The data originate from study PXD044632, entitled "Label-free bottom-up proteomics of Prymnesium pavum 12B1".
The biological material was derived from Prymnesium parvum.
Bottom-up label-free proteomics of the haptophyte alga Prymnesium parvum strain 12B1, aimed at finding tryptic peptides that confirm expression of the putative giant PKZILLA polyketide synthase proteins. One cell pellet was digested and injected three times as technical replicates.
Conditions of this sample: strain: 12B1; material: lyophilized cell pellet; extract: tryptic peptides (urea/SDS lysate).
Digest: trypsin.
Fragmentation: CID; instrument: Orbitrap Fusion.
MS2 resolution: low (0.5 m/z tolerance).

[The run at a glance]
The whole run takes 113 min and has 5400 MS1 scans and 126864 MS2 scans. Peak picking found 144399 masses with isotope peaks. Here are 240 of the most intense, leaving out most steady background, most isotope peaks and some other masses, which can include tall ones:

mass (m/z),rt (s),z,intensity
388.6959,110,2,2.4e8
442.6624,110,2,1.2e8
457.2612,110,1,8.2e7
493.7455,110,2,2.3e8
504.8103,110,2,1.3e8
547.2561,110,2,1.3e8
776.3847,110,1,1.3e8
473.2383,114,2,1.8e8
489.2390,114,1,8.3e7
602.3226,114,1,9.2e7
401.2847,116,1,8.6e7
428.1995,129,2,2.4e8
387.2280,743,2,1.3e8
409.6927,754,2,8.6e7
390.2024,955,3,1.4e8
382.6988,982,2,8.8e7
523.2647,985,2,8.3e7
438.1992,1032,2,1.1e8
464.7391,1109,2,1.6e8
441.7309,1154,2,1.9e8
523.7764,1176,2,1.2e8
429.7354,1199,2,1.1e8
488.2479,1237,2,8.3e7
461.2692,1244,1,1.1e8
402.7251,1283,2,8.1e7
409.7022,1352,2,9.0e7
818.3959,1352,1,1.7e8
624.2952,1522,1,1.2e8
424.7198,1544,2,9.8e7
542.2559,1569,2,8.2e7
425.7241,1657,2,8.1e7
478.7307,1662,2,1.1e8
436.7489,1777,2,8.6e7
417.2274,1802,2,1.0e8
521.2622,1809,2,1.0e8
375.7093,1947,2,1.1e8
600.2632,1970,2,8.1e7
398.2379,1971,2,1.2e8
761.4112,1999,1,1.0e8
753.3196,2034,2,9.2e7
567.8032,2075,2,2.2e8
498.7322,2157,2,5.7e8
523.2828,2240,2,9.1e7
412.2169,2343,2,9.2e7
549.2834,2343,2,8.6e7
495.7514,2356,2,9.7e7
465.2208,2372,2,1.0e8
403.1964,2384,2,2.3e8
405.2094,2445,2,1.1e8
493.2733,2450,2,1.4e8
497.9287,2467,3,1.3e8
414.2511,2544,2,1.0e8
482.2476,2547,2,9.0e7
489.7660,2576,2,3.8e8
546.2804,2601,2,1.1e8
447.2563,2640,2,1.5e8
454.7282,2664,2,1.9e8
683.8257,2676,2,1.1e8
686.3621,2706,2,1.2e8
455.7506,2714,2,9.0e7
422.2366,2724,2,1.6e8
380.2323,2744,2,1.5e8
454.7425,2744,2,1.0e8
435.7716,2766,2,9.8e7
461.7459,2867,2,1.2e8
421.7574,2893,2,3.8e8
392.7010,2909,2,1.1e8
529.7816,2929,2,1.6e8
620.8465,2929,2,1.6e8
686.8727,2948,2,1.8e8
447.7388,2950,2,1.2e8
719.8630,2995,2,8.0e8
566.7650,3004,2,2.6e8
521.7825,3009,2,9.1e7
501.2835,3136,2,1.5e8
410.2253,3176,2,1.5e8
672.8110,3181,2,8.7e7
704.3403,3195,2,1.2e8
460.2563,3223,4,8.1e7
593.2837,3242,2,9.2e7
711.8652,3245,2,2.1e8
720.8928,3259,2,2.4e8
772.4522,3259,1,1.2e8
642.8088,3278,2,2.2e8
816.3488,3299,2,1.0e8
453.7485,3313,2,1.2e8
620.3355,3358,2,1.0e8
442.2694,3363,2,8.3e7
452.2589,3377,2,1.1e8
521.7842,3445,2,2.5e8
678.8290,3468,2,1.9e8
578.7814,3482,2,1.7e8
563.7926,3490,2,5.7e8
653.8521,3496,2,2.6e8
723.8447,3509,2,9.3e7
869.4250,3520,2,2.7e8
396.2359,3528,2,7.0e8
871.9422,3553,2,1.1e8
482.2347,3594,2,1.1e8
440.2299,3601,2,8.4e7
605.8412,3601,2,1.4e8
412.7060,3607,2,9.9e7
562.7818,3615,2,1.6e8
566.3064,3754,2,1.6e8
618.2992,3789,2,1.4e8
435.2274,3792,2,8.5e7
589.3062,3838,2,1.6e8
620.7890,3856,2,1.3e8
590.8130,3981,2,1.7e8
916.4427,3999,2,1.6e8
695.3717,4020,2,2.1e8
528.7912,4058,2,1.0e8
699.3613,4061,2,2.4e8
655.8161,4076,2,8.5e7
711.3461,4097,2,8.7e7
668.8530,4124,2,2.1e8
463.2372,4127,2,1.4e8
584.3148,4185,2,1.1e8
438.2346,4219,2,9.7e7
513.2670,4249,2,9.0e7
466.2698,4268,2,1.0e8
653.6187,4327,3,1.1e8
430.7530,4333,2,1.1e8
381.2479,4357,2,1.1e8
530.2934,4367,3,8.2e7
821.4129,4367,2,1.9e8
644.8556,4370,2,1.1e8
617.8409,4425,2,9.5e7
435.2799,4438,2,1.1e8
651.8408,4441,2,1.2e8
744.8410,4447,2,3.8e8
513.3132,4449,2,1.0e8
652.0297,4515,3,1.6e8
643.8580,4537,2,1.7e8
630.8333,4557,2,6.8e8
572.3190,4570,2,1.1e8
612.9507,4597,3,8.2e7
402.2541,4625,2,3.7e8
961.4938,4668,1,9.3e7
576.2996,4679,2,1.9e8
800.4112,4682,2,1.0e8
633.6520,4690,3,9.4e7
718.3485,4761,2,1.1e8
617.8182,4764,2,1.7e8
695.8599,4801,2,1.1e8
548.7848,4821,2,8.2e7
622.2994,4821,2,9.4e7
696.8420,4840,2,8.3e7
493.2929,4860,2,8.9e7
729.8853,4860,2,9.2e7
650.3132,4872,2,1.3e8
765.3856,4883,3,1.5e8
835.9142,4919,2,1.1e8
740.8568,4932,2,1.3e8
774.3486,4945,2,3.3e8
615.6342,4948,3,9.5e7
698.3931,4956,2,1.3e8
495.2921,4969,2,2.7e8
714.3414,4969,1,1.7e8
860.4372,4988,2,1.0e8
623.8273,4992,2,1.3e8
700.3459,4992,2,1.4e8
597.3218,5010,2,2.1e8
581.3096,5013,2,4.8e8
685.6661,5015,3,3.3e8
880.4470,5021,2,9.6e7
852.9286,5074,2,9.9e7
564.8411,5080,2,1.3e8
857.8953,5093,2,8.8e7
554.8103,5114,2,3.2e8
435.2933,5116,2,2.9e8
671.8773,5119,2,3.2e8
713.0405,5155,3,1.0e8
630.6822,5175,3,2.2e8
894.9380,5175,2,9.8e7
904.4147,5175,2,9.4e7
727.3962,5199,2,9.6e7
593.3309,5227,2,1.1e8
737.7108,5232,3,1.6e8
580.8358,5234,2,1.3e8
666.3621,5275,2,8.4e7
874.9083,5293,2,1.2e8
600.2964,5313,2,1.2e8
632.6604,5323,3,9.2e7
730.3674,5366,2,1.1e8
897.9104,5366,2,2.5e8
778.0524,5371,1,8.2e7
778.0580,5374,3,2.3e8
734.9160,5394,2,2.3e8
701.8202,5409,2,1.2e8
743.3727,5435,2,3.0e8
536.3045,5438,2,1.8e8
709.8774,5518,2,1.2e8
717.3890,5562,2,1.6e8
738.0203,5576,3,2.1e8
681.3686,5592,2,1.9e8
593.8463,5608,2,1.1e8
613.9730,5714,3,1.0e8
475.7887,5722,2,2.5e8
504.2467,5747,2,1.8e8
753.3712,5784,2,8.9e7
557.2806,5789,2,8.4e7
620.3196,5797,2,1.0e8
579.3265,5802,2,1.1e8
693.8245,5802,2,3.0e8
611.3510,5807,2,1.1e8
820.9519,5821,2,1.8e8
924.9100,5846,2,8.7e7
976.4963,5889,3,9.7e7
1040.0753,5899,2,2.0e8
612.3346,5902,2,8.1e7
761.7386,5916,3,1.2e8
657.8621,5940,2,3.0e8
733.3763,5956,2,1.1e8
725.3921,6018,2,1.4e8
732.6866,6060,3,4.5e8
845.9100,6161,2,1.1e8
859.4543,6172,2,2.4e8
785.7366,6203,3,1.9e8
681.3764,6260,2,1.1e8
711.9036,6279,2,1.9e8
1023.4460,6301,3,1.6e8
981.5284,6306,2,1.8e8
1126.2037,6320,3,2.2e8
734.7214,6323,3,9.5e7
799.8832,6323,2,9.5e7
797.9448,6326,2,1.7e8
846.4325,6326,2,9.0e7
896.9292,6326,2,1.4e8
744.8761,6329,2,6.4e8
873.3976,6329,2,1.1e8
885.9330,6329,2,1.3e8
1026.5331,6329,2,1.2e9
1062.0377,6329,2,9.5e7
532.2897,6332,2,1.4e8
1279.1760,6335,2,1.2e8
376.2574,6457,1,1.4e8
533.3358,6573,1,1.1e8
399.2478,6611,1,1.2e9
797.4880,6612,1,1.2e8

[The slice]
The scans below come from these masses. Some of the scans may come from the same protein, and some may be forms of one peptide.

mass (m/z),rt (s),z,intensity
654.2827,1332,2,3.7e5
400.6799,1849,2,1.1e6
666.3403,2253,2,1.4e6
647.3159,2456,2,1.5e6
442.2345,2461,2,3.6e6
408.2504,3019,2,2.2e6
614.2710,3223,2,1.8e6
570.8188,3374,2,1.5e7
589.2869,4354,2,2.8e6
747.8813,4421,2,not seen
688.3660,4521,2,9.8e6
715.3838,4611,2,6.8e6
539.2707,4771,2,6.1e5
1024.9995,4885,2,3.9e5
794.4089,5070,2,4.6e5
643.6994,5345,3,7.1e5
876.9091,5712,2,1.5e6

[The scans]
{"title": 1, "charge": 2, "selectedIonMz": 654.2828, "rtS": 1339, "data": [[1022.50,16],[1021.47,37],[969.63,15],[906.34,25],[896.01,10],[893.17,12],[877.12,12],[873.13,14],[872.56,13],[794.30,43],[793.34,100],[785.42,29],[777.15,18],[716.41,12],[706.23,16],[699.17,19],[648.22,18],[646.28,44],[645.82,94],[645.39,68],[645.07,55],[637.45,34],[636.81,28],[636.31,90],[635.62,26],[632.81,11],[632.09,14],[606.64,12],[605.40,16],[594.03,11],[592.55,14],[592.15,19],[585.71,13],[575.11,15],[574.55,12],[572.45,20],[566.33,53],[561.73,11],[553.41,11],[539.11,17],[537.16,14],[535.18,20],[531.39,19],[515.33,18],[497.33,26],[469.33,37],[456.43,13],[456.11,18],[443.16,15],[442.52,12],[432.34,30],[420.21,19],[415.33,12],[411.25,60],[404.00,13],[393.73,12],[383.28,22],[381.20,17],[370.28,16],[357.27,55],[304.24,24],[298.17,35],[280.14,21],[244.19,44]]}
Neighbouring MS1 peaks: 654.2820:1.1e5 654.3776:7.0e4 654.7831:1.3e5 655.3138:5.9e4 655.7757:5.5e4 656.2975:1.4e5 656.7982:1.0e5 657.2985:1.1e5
Matched peaks: 304.24 y2 | 432.34 y4 | 497.33 b5-18 | 515.33 b5 | 592.15 y5 | 645.39 precursor-18^2 | 706.23 y6 | 716.41 b7 | 793.34 y7 | 794.30 y7+i | 906.34 y8 | 1021.47 y9 | 1022.50 y9+i
Peptide: TGQDLSNC[Carbamidomethyl]GAER, very strong
Source protein: T-cell immunomodulatory protein TIP C2 domain-containing protein (AB1Y20_003787, A0AB34J7K1)

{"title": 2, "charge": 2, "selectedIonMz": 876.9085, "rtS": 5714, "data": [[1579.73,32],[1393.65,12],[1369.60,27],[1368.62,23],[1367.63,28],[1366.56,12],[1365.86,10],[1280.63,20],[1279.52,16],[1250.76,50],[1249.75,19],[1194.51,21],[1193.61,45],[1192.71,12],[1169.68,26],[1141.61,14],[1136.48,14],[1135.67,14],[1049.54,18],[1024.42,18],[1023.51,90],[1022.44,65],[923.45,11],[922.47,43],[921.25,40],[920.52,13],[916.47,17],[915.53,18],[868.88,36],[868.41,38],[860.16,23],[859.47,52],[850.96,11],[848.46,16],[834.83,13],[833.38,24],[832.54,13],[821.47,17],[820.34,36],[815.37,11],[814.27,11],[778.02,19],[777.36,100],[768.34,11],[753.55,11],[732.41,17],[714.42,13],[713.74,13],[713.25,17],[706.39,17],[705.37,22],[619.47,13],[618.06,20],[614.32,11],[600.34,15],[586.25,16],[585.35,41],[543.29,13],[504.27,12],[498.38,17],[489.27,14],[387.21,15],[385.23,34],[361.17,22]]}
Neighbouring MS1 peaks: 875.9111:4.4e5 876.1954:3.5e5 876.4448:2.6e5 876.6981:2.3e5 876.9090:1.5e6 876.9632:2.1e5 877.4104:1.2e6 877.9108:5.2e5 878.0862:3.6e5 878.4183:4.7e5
Matched peaks: 361.17 y2 | 387.21 b3 | 489.27 y3 | 543.29 b5-18 | 600.34 b6-18 or y4-18 | 618.06 y4 or b6 | 705.37 y5 | 713.25 b7-18 | 814.27 b8-18 | 820.34 y6 | 821.47 y6+i | 832.54 b8 | 833.38 y14^2 | 868.88 precursor-17^2 | 915.53 b9-18 | 921.25 y7 | 1022.44 y8 | 1135.67 y9 or b11 | 1192.71 y10 | 1279.52 y11 | 1366.56 y12
Peptide: SIWSSGLTTDSEQWR, very strong
Source protein: glucan endo-1,3-beta-D-glucosidase (AB1Y20_000769, A0AB34K8Y8)

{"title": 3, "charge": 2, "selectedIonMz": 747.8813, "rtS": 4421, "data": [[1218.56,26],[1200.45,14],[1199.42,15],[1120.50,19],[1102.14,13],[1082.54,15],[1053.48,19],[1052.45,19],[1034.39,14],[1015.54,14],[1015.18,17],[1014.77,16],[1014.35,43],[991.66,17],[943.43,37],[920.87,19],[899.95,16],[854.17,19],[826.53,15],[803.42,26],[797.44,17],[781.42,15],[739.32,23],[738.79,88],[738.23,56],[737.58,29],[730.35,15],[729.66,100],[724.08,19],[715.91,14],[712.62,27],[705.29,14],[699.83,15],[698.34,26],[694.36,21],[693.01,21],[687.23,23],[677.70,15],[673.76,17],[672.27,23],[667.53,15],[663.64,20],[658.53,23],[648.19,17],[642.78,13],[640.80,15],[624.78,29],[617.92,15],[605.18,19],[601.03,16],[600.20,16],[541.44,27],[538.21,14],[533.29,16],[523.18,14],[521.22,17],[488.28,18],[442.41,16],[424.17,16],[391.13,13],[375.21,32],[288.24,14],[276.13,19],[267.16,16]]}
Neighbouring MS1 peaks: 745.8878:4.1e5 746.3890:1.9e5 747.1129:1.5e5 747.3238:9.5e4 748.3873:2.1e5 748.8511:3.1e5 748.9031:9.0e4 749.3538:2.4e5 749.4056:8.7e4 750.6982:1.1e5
Matched peaks: 288.24 y2 or b3 | 375.21 y3 | 488.28 y4 | 605.18 b6 | 698.34 y6-18 | 738.79 precursor-18^2 | 803.42 y7 | 1120.50 b11 or y10
Peptide: LSSSETSSEVLSLR, very strong
Source protein: PPM-type phosphatase domain-containing protein (AB1Y20_016612, A0AB34IC57)

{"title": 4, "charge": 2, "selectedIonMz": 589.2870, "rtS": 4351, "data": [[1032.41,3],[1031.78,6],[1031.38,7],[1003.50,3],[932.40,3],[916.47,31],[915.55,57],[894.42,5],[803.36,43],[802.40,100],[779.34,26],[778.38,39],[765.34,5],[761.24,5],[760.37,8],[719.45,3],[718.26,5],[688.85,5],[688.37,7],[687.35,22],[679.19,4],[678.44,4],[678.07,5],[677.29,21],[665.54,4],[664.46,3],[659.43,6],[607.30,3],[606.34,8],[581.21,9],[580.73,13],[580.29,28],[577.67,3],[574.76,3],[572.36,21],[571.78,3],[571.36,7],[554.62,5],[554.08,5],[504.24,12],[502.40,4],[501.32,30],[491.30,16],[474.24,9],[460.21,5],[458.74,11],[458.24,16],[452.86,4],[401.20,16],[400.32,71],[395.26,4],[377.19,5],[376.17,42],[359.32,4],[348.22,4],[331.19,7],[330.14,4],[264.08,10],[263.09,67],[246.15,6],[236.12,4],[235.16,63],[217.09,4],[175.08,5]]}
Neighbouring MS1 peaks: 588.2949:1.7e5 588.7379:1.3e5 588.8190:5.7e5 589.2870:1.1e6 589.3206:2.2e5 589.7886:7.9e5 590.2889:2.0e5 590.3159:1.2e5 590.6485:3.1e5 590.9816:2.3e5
Matched peaks: 235.16 a2 | 246.15 y2 | 263.09 b2 | 348.22 a3 | 376.17 b3 | 377.19 b3+i | 400.32 y4 | 401.20 y4+i | 458.24 y9^2 | 474.24 b4-17 | 491.30 b4 | 501.32 y5 | 502.40 y5+i | 572.36 y6 | 580.29 precursor-18^2 | 606.34 b5 | 607.30 b5+i | 659.43 b6-18 | 677.29 b6 | 687.35 y7 | 688.37 y7+i | 760.37 b7-18 | 761.24 b7-18+i | 778.38 b7 | 802.40 y8 | 803.36 y8+i | 915.55 y9 | 916.47 y9+i | 932.40 b9 | 1003.50 a10 | 1031.38 b10
Peptide: DFIDDATPGVK, very strong
Source protein: FAS1 domain-containing protein (AB1Y20_020561, A0AB34JXS5)

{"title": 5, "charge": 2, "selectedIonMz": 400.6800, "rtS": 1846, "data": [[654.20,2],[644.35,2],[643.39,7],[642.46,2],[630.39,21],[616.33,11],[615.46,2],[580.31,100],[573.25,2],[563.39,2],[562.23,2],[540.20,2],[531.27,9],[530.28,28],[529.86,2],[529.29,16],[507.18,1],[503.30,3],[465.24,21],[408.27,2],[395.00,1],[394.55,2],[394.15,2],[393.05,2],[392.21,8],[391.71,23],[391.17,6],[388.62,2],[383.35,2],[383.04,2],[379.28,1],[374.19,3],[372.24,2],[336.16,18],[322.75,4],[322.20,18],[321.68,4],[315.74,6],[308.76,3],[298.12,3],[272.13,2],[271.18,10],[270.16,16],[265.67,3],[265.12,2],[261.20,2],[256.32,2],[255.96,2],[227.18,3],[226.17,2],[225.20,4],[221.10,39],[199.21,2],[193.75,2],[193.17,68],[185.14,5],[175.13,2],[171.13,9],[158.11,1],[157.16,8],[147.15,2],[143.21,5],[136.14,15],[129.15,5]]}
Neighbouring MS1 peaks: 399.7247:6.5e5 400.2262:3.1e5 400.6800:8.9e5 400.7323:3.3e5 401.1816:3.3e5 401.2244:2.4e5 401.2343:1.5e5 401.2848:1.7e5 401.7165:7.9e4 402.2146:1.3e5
Matched peaks: 129.15 y1-18 | 136.14 imm(Y) | 147.15 y1 | 193.17 a2 | 221.10 b2 | 261.20 y2 | 336.16 b3 | 391.17 y3-17 | 391.71 precursor-18^2 | 408.27 y3 | 465.24 y4 | 540.20 b5 | 562.23 y5-18 | 580.31 y5 | 654.20 b6
Peptide: GYDGFNK, very strong
Source protein: FAS1 domain-containing protein (AB1Y20_020561, A0AB34JXS5)

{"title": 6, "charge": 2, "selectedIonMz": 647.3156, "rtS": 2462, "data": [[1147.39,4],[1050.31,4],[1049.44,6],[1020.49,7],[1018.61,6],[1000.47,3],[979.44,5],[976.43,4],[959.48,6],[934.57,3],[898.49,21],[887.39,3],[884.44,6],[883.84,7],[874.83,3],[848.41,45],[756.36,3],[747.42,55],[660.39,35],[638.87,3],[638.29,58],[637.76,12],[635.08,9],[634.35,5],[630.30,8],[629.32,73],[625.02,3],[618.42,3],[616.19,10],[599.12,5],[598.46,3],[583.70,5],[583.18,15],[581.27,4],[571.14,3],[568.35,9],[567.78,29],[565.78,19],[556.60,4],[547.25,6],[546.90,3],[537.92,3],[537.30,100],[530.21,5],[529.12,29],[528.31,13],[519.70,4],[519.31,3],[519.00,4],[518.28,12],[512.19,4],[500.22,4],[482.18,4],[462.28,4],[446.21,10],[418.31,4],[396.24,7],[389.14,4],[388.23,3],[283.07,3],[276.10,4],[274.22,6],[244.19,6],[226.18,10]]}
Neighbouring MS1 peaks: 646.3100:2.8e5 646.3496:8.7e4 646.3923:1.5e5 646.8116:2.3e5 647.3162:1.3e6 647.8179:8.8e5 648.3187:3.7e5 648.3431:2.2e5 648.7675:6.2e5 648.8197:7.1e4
Matched peaks: 276.10 y2 | 389.14 y3 | 418.31 a4 | 446.21 b4 | 528.31 y10-18^2 | 529.12 b5-18 | 537.30 y10^2 | 547.25 b5 | 565.78 y11^2 | 616.19 b6-18 | 634.35 b6 | 638.29 precursor-18^2 | 660.39 y6 | 747.42 y7 | 848.41 y8 | 887.39 b9-18 | 959.48 y9-17 | 976.43 y9 | 1000.47 b10-18 | 1018.61 b10
Peptide: YGPQTSPSSIEK, very strong
Source protein: Glutathione peroxidase (AB1Y20_004737, A0AB34IZM6)

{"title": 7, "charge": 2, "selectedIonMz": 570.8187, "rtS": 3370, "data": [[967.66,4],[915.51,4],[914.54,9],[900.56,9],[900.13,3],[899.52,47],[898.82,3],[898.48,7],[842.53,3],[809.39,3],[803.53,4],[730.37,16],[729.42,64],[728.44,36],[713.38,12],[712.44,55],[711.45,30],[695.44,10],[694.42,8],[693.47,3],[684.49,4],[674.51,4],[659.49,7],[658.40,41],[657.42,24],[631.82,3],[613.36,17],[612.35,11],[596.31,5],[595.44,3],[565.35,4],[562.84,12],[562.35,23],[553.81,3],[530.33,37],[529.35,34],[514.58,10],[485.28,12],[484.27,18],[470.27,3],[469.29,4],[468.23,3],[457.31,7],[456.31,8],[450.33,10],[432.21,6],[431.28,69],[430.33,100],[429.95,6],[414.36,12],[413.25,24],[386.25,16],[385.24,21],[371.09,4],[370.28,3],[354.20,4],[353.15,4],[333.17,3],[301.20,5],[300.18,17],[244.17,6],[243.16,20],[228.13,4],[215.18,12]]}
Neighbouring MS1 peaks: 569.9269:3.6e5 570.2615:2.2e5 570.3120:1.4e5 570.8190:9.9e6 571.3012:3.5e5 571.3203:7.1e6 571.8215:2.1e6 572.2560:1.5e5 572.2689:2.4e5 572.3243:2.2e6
Matched peaks: 215.18 a2 | 243.16 b2 | 300.18 b3 | 333.17 y3 | 385.24 a4 | 413.25 b4 | 430.33 y4 | 456.31 a5 | 484.27 b5 | 514.58 y10^2 | 529.35 y5 | 612.35 b6 | 657.42 y6 | 693.47 b7-18 | 694.42 b7-17 | 711.45 b7 | 728.44 y7 | 898.48 y9
Peptide: LEGLAQVPASR, very strong
Source protein: glucan endo-1,3-beta-D-glucosidase (AB1Y20_000769, A0AB34K8Y8)

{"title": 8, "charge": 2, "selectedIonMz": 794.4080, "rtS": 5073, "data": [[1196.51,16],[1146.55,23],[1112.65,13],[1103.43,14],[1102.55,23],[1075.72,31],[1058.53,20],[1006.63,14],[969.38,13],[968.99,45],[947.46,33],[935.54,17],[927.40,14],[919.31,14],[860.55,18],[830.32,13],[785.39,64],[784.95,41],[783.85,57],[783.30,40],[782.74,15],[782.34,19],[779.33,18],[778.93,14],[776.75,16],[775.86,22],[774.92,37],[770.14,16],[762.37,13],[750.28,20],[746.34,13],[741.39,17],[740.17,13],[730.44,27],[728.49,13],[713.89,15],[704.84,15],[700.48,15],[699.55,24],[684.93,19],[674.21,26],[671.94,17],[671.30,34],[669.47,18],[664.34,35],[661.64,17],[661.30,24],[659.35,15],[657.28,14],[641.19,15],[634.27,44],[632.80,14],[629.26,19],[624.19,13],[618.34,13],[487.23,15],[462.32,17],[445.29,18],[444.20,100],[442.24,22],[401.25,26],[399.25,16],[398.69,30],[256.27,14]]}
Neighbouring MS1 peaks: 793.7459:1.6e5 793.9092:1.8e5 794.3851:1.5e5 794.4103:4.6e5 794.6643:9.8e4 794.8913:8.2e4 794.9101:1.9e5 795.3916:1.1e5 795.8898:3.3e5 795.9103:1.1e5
Matched peaks: 401.25 y3 | 442.24 b5 | 624.19 b7-17 | 641.19 b7 | 661.30 y5 | 730.44 y13^2 | 782.34 b9-17 | 785.39 precursor-18^2 | 860.55 y7 | 927.40 b10 | 947.46 y8 | 1058.53 b11 or y9-17 | 1075.72 y9 | 1146.55 y10
Peptide: GAELAAQSAQMELLR, very strong
Source protein: PPM-type phosphatase domain-containing protein (AB1Y20_016612, A0AB34IC57)

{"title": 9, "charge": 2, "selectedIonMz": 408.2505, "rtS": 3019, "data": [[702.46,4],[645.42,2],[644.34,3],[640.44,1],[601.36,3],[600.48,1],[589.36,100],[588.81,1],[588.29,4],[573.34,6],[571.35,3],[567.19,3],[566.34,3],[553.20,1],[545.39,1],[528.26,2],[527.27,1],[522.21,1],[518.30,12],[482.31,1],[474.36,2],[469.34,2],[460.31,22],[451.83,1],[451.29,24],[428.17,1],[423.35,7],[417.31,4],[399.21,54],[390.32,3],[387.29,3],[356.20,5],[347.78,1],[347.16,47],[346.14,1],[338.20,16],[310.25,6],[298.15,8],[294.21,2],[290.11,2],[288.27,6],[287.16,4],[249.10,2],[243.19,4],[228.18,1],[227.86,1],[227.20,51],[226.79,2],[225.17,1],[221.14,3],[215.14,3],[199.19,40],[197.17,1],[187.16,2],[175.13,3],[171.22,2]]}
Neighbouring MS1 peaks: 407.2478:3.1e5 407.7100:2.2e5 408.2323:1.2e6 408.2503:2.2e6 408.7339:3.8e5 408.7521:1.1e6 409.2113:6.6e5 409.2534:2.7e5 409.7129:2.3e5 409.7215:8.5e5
Matched peaks: 175.13 y1 | 199.19 a2 | 227.20 b2 | 288.27 y2 | 298.15 b3 | 417.31 y3 | 518.30 y4 | 528.26 b5 | 571.35 y5-18 | 589.36 y5 | 702.46 y6
Peptide: LLATELR, very strong
Source protein: glucan endo-1,3-beta-D-glucosidase (AB1Y20_000769, A0AB34K8Y8)

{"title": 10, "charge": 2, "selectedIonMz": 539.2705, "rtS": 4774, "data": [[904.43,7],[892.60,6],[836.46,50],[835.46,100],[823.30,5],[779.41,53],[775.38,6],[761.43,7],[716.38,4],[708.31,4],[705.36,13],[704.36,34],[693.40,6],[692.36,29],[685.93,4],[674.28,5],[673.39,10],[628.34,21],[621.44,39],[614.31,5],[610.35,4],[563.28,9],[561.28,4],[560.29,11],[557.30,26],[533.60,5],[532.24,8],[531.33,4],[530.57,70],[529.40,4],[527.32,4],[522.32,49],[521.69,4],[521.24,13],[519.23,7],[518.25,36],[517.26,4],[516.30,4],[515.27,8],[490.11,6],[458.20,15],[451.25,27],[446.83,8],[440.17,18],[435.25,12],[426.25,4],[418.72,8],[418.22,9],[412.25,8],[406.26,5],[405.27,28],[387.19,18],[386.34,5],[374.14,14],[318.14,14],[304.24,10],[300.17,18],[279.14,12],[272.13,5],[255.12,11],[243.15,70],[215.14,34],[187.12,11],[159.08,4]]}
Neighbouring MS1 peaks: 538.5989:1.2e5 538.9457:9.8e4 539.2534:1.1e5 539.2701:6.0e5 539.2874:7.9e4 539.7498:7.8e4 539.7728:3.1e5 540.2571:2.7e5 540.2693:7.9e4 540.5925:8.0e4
Matched peaks: 159.08 imm(W) | 187.12 y2-17 | 215.14 a2 | 243.15 b2 | 300.17 y4-18 | 318.14 y4 | 374.14 b3 | 387.19 y5-18 | 405.27 y5 | 406.26 y5+i | 418.22 y8^2 | 518.25 y6 | 519.23 y6+i | 530.57 precursor-18^2 | 532.24 a4 | 560.29 b4 | 561.28 b4+i | 673.39 b5 | 674.28 b5+i | 704.36 y7 | 705.36 y7+i | 835.46 y8 | 836.46 y8+i
Peptide: LEMWLSGGGK, very strong
Source protein: glucan endo-1,3-beta-D-glucosidase (AB1Y20_000769, A0AB34K8Y8)

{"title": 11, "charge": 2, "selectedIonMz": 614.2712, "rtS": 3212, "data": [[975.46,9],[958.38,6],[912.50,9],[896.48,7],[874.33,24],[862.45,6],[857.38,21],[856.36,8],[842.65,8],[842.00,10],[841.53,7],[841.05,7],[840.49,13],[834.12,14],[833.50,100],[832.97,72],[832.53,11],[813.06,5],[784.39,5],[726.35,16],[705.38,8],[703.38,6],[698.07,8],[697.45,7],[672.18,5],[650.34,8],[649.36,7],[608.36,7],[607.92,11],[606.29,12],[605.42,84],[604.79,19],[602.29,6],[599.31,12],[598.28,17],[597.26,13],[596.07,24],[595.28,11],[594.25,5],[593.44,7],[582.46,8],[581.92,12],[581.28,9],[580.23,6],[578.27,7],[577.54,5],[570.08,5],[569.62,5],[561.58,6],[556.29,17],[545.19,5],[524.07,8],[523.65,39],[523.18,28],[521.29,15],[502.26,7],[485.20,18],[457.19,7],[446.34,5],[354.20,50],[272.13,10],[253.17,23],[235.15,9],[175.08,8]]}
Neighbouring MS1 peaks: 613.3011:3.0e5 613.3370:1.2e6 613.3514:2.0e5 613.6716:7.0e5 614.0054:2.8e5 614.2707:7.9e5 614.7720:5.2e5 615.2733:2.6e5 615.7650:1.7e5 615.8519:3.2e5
Matched peaks: 235.15 y2-18 | 253.17 y2 | 354.20 y3 | 485.20 y4 or b5-17 | 502.26 b5 | 521.29 y10^2 | 556.29 y5 | 595.28 y6-18 | 598.28 b6-17 | 605.42 precursor-18^2 | 672.18 b7 | 726.35 y7 | 840.49 y8 | 856.36 b9-18 | 857.38 b9-17 | 874.33 b9 | 958.38 b10-17 | 975.46 b10
Peptide: DASNNLGAMTPH, very strong
Source protein: glucan endo-1,3-beta-D-glucosidase (AB1Y20_000769, A0AB34K8Y8)

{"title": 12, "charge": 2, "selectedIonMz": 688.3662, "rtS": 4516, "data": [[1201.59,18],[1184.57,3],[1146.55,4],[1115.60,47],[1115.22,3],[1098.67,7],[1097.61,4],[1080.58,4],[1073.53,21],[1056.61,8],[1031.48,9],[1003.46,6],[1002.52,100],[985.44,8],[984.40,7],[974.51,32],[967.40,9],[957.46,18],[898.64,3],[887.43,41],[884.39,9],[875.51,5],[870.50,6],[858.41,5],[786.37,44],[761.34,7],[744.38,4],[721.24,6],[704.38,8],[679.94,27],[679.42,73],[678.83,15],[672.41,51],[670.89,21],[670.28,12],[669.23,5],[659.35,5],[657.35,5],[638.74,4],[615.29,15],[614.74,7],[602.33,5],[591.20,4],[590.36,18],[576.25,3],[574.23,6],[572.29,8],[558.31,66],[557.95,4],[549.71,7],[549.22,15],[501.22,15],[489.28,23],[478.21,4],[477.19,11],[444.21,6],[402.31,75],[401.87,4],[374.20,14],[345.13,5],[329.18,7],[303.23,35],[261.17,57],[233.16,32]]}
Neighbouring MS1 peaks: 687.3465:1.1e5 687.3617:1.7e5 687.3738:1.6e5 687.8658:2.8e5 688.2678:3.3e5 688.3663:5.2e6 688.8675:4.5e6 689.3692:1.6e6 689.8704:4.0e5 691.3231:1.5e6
Matched peaks: 233.16 a2 | 261.17 b2 | 303.23 y2 | 374.20 b3 | 402.31 y3 | 444.21 y8^2 | 489.28 b4 | 501.22 y4 | 558.31 y10^2 | 572.29 b5-18 | 590.36 b5 | 591.20 b5+i | 615.29 y5 | 672.41 y6 | 679.42 precursor-18^2 | 704.38 b6 | 744.38 b7-17 | 761.34 b7 | 786.37 y7 | 858.41 b8-17 | 870.50 y8-17 | 875.51 b8 | 887.43 y8 | 957.46 b9-17 | 974.51 b9 | 984.40 y9-18 | 985.44 y9-17 | 1002.52 y9 | 1003.46 y9+i | 1056.61 b10-17 | 1073.53 b10 | 1097.61 y10-18 | 1115.60 y10 | 1184.57 b11-17 | 1201.59 b11
Peptide: FLIDTNGNVVQR, very strong
Source protein: Glutathione peroxidase (AB1Y20_004737, A0AB34IZM6)

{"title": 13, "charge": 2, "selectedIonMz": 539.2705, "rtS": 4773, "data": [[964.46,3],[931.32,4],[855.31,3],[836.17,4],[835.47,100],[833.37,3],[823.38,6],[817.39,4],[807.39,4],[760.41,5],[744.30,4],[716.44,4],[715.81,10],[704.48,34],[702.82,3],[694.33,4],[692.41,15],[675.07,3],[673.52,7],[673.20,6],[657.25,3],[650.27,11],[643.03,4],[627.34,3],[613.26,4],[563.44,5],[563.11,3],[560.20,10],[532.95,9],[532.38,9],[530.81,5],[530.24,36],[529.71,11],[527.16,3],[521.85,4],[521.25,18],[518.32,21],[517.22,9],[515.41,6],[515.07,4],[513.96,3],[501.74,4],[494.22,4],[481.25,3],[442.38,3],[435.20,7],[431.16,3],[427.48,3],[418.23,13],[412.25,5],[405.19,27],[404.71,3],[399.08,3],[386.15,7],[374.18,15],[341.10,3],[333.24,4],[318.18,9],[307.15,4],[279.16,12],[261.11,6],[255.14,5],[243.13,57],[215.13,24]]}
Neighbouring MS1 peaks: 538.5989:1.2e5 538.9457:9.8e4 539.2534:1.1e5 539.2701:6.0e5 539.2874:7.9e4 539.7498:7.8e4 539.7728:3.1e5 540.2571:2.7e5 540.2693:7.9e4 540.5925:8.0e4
The same precursor as scan 10 and at about the same time. Shared peaks include scan 10's b3, b4, y4, y5, y6, y7, y8 and y8^2.
Matched peaks: 215.13 a2 | 243.13 b2 | 261.11 y3 | 318.18 y4 | 374.18 b3 | 405.19 y5 | 418.23 y8^2 | 518.32 y6 | 530.24 precursor-18^2 | 532.38 a4 | 560.20 b4 | 704.48 y7 | 760.41 b6 | 835.47 y8 | 964.46 y9
Peptide: LEMWLSGGGK, very strong
Source protein: glucan endo-1,3-beta-D-glucosidase (AB1Y20_000769, A0AB34K8Y8)

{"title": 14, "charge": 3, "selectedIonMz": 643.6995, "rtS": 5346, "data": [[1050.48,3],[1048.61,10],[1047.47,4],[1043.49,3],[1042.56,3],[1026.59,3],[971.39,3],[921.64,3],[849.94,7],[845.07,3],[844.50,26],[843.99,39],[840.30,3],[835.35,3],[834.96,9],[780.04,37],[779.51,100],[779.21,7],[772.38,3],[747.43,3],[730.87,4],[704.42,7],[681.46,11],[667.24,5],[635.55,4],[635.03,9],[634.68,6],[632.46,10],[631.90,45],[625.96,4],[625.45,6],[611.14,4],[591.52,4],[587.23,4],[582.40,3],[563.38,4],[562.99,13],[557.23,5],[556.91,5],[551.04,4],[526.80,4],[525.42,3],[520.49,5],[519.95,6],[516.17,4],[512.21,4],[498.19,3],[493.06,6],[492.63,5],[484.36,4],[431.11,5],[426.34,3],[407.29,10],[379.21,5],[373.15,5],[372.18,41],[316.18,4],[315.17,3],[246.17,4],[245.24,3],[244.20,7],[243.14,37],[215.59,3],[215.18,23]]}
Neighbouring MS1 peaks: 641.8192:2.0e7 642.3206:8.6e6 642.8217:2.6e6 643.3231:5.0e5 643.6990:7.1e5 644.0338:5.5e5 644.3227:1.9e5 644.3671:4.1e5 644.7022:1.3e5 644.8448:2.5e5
Matched peaks: 215.18 a2 | 243.14 b2 | 372.18 b3 | 373.15 b3+i | 526.80 y10^2 | 562.99 y16^3 | 631.90 y12^2 | 667.24 b6 | 681.46 y6 | 779.51 y15^2 | 834.96 y16-18^2 | 843.99 y16^2
Peptide: LEEPVVPIGWGAPRPIAK, strong
Source protein: glucan endo-1,3-beta-D-glucosidase (AB1Y20_000769, A0AB34K8Y8)

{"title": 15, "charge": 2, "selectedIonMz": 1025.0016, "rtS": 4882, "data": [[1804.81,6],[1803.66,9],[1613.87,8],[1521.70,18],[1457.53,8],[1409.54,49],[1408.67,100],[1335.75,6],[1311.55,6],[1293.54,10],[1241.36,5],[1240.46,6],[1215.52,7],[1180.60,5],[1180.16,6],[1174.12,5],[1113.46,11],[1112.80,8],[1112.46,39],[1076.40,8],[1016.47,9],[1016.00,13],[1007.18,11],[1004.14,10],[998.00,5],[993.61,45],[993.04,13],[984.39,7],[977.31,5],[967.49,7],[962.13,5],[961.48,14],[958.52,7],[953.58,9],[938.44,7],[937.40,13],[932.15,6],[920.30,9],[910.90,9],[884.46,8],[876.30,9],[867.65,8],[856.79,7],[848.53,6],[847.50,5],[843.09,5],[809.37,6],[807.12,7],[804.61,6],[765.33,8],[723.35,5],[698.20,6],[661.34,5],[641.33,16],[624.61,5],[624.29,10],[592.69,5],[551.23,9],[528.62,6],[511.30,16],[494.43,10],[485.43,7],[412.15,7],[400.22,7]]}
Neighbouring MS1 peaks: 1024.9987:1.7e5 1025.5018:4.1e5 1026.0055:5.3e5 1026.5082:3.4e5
Matched peaks: 412.15 b4-17 | 511.30 b5-17 | 624.29 b6-17 | 641.33 b6 | 765.33 b15^2 | 809.37 b8 | 910.90 b17^2 or y17^2 | 937.40 b9 | 938.44 b9+i | 958.52 y8 | 1016.00 precursor-18^2 | 1112.46 y10 | 1240.46 y11 | 1241.36 y11+i | 1293.54 y12-18 | 1311.55 y12 | 1408.67 y13 | 1409.54 y13+i | 1521.70 y14
Peptide: QTAQVLPAQPGDAHDYQPL, very strong
Source protein: glucan endo-1,3-beta-D-glucosidase (AB1Y20_000769, A0AB34K8Y8)

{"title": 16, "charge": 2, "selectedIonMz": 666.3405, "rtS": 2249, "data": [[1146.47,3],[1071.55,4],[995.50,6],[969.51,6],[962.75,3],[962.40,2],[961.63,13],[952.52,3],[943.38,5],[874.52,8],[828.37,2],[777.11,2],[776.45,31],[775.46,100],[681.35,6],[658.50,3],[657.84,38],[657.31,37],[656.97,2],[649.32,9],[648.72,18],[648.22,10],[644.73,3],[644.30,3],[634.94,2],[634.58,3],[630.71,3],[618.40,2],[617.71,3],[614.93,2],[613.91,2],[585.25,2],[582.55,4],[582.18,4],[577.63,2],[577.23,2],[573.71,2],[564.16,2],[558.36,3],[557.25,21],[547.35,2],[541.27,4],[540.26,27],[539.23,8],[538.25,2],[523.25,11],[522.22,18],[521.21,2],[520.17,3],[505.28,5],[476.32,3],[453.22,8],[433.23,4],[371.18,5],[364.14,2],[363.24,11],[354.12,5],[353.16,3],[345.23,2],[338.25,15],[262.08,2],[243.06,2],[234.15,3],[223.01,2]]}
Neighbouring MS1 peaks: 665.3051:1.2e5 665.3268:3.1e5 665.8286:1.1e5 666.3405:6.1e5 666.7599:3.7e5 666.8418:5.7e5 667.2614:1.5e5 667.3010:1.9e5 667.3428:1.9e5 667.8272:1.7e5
Matched peaks: 243.06 b3 | 345.23 y3-18 | 353.16 b4-18 | 354.12 b4-17 | 363.24 y3 | 364.14 y3+i | 371.18 b4 | 476.32 y4 | 539.23 b6-18 | 540.26 b6-17 | 541.27 b6-17+i | 557.25 b6 | 558.36 b6+i | 657.31 precursor-18^2 | 775.46 y7 | 776.45 y7+i | 874.52 y8 | 952.52 b10-17 | 961.63 y9 | 969.51 b10 | 1071.55 y10-18
Peptide: ANGQSVPTTISEK, very strong
Source protein: glucan endo-1,3-beta-D-glucosidase (AB1Y20_000769, A0AB34K8Y8)

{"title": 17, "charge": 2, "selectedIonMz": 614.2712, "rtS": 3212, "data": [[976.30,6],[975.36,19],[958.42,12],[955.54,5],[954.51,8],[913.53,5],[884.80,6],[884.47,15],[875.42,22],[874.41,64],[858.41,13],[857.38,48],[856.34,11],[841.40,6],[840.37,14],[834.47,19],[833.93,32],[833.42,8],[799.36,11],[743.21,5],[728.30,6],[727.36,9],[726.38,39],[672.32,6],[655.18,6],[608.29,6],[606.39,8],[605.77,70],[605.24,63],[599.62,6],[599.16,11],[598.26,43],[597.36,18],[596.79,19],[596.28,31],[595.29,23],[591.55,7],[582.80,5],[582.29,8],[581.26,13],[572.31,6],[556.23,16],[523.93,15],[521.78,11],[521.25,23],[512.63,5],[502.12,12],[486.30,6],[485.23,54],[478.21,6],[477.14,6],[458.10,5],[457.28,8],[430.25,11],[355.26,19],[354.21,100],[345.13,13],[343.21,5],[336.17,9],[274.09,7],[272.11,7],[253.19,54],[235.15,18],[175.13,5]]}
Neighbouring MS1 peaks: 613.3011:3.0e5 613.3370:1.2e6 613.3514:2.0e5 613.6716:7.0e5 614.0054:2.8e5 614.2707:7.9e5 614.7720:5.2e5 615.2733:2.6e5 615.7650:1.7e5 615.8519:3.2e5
The same precursor as scan 11 and at about the same time. The peaks in common include scan 11's b9, b10, y2, y3, y5, y7, y8 and y10^2.
Matched peaks: 235.15 y2-18 | 253.19 y2 | 274.09 b3 | 336.17 y3-18 | 354.21 y3 | 355.26 y3+i | 485.23 y4 | 486.30 y4+i | 502.12 b5 | 521.25 y10^2 | 556.23 y5 | 595.29 y6-18 | 598.26 b6-17 | 599.16 b6-17+i | 605.77 precursor-18^2 | 655.18 b7-17 | 672.32 b7 | 726.38 y7 | 727.36 y7+i | 743.21 b8 | 840.37 y8 | 841.40 y8+i | 856.34 b9-18 | 857.38 b9-17 | 858.41 b9-17+i | 874.41 b9 | 875.42 b9+i | 954.51 y9 | 955.54 y9+i | 958.42 b10-17 | 975.36 b10 | 976.30 b10+i
Peptide: DASNNLGAMTPH, very strong
Source protein: glucan endo-1,3-beta-D-glucosidase (AB1Y20_000769, A0AB34K8Y8)

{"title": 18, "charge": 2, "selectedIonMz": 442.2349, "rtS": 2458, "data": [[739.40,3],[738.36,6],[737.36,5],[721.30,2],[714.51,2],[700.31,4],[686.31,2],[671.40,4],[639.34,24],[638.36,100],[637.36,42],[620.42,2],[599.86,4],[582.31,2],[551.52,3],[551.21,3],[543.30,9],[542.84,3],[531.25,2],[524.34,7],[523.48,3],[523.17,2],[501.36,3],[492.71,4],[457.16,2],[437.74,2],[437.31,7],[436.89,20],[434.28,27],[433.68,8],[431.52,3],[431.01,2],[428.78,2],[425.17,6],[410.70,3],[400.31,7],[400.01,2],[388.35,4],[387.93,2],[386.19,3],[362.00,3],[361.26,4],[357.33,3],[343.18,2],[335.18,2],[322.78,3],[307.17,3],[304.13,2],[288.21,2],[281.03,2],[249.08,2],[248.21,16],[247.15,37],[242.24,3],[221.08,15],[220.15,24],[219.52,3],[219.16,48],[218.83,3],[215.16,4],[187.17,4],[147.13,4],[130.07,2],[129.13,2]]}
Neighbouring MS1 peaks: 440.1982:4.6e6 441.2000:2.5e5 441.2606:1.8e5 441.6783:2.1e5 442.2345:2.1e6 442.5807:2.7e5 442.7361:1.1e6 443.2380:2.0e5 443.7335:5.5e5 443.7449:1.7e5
Matched peaks: 147.13 y1 | 219.16 a2 | 247.15 b2 | 343.18 b3-18 | 361.26 b3 | 400.31 b4-18 | 637.36 y6 | 638.36 b6 | 639.34 b6+i | 737.36 b7
Peptide: FVNGYGVK, strong
Source protein: Glutathione peroxidase (AB1Y20_004737, A0AB34IZM6)

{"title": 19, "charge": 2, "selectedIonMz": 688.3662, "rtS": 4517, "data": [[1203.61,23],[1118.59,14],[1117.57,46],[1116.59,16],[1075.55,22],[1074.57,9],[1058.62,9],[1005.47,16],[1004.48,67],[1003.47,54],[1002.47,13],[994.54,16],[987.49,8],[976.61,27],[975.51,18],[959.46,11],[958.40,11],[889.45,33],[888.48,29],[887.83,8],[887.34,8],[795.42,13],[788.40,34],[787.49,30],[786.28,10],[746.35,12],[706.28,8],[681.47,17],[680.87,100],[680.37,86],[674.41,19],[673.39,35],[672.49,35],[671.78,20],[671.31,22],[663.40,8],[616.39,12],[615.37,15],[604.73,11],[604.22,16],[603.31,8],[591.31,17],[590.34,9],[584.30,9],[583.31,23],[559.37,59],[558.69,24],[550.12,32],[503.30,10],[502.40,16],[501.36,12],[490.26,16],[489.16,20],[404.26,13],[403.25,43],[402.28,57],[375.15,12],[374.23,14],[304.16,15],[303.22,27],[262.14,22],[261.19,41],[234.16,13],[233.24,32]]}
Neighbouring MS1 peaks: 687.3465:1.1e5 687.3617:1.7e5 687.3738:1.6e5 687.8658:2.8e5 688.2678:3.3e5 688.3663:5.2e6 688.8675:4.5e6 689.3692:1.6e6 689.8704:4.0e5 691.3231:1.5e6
The same precursor as scan 12 and at about the same time. Recurring here: that scan's y2, y3, y4, y5, y6, y7, y8 and y9.
Matched peaks: 233.24 a2 | 261.19 b2 | 303.22 y2 | 374.23 b3 | 402.28 y3 | 489.16 b4 | 501.36 y4 | 590.34 b5 | 615.37 y5 | 672.49 y6 | 786.28 y7 | 887.34 y8 | 1002.47 y9
Peptide: FLIDTNGNVVQR, very strong
Source protein: Glutathione peroxidase (AB1Y20_004737, A0AB34IZM6)

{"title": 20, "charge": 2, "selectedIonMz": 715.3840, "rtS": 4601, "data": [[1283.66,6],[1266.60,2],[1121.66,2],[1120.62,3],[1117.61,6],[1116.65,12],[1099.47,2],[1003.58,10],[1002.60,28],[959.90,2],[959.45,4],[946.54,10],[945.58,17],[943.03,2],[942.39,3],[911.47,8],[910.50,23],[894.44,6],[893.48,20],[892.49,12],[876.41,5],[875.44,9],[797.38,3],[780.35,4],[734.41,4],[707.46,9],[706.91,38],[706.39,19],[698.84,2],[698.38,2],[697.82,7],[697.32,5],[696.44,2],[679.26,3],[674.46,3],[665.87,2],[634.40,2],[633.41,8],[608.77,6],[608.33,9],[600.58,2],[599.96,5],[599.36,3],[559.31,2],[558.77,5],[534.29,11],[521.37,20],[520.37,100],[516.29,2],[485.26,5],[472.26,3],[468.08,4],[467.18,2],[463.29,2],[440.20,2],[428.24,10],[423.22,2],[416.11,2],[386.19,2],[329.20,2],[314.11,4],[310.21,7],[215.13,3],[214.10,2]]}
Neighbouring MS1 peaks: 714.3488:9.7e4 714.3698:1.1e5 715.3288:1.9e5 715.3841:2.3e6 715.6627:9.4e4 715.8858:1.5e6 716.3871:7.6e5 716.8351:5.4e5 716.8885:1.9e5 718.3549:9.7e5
Matched peaks: 215.13 b2 | 310.21 y2 | 314.11 b3 | 423.22 y3 | 428.24 b4 | 485.26 b5 | 520.37 y4 | 521.37 y4+i | 558.77 y10^2 | 608.33 y11^2 | 633.41 y5 | 634.40 y5+i | 679.26 b7-17 | 696.44 b7 | 706.39 precursor-18^2 | 734.41 y6 | 780.35 b8-17 | 797.38 b8 | 892.49 b9-18 | 893.48 b9-17 | 894.44 b9-17+i | 910.50 b9 | 911.47 b9+i | 945.58 y8 | 946.54 y8+i | 1002.60 y9 | 1003.58 y9+i | 1116.65 y10 | 1117.61 y10+i | 1120.62 b11 | 1121.66 b11+i | 1266.60 b12-17 | 1283.66 b12
Peptide: VDVNGPNTLPLYK, very strong
Source protein: Glutathione peroxidase (AB1Y20_004737, A0AB34IZM6)

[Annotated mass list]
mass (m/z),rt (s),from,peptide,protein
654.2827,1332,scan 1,TGQDLSNC[Carbamidomethyl]GAER,T-cell immunomodulatory protein TIP C2 domain-containing protein (A0AB34J7K1)
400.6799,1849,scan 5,GYDGFNK,FAS1 domain-containing protein (A0AB34JXS5)
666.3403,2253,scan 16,ANGQSVPTTISEK,"glucan endo-1,3-beta-D-glucosidase (A0AB34K8Y8)"
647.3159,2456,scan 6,YGPQTSPSSIEK,Glutathione peroxidase (A0AB34IZM6)
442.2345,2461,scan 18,FVNGYGVK,Glutathione peroxidase (A0AB34IZM6)
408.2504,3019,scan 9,LLATELR,"glucan endo-1,3-beta-D-glucosidase (A0AB34K8Y8)"
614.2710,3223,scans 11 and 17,DASNNLGAMTPH,"glucan endo-1,3-beta-D-glucosidase (A0AB34K8Y8)"
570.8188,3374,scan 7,LEGLAQVPASR,"glucan endo-1,3-beta-D-glucosidase (A0AB34K8Y8)"
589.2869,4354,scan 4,DFIDDATPGVK,FAS1 domain-containing protein (A0AB34JXS5)
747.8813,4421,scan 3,LSSSETSSEVLSLR,PPM-type phosphatase domain-containing protein (A0AB34IC57)
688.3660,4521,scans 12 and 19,FLIDTNGNVVQR,Glutathione peroxidase (A0AB34IZM6)
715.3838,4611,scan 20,VDVNGPNTLPLYK,Glutathione peroxidase (A0AB34IZM6)
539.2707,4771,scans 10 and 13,LEMWLSGGGK,"glucan endo-1,3-beta-D-glucosidase (A0AB34K8Y8)"
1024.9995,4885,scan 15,QTAQVLPAQPGDAHDYQPL,"glucan endo-1,3-beta-D-glucosidase (A0AB34K8Y8)"
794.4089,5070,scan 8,GAELAAQSAQMELLR,PPM-type phosphatase domain-containing protein (A0AB34IC57)
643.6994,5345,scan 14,LEEPVVPIGWGAPRPIAK,"glucan endo-1,3-beta-D-glucosidase (A0AB34K8Y8)"
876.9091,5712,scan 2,SIWSSGLTTDSEQWR,"glucan endo-1,3-beta-D-glucosidase (A0AB34K8Y8)"

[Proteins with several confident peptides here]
- Scans 2, 7, 9, 10, 11, 13, 14, 15, 16 and 17: 8 peptides of glucan endo-1,3-beta-D-glucosidase (AB1Y20_000769, A0AB34K8Y8). These scans cover residues 50-60, 111-122, 432-444, 583-600, 660-669, 807-813, 884-898 and 1011-1029 of its 1029 residues.
- Scans 3 and 8: 2 peptides of PPM-type phosphatase domain-containing protein (AB1Y20_016612, A0AB34IC57). These scans cover residues 227-240 and 594-608 of its 1162 residues.
- Scans 4 and 5: 2 peptides of FAS1 domain-containing protein (AB1Y20_020561, A0AB34JXS5). These scans cover residues 102-108 and 189-199 of its 235 residues.
- Scans 6, 12, 18, 19 and 20: 4 peptides of Glutathione peroxidase (AB1Y20_004737, A0AB34IZM6). These scans cover residues 107-114, 121-133 and 154-177 of its 185 residues.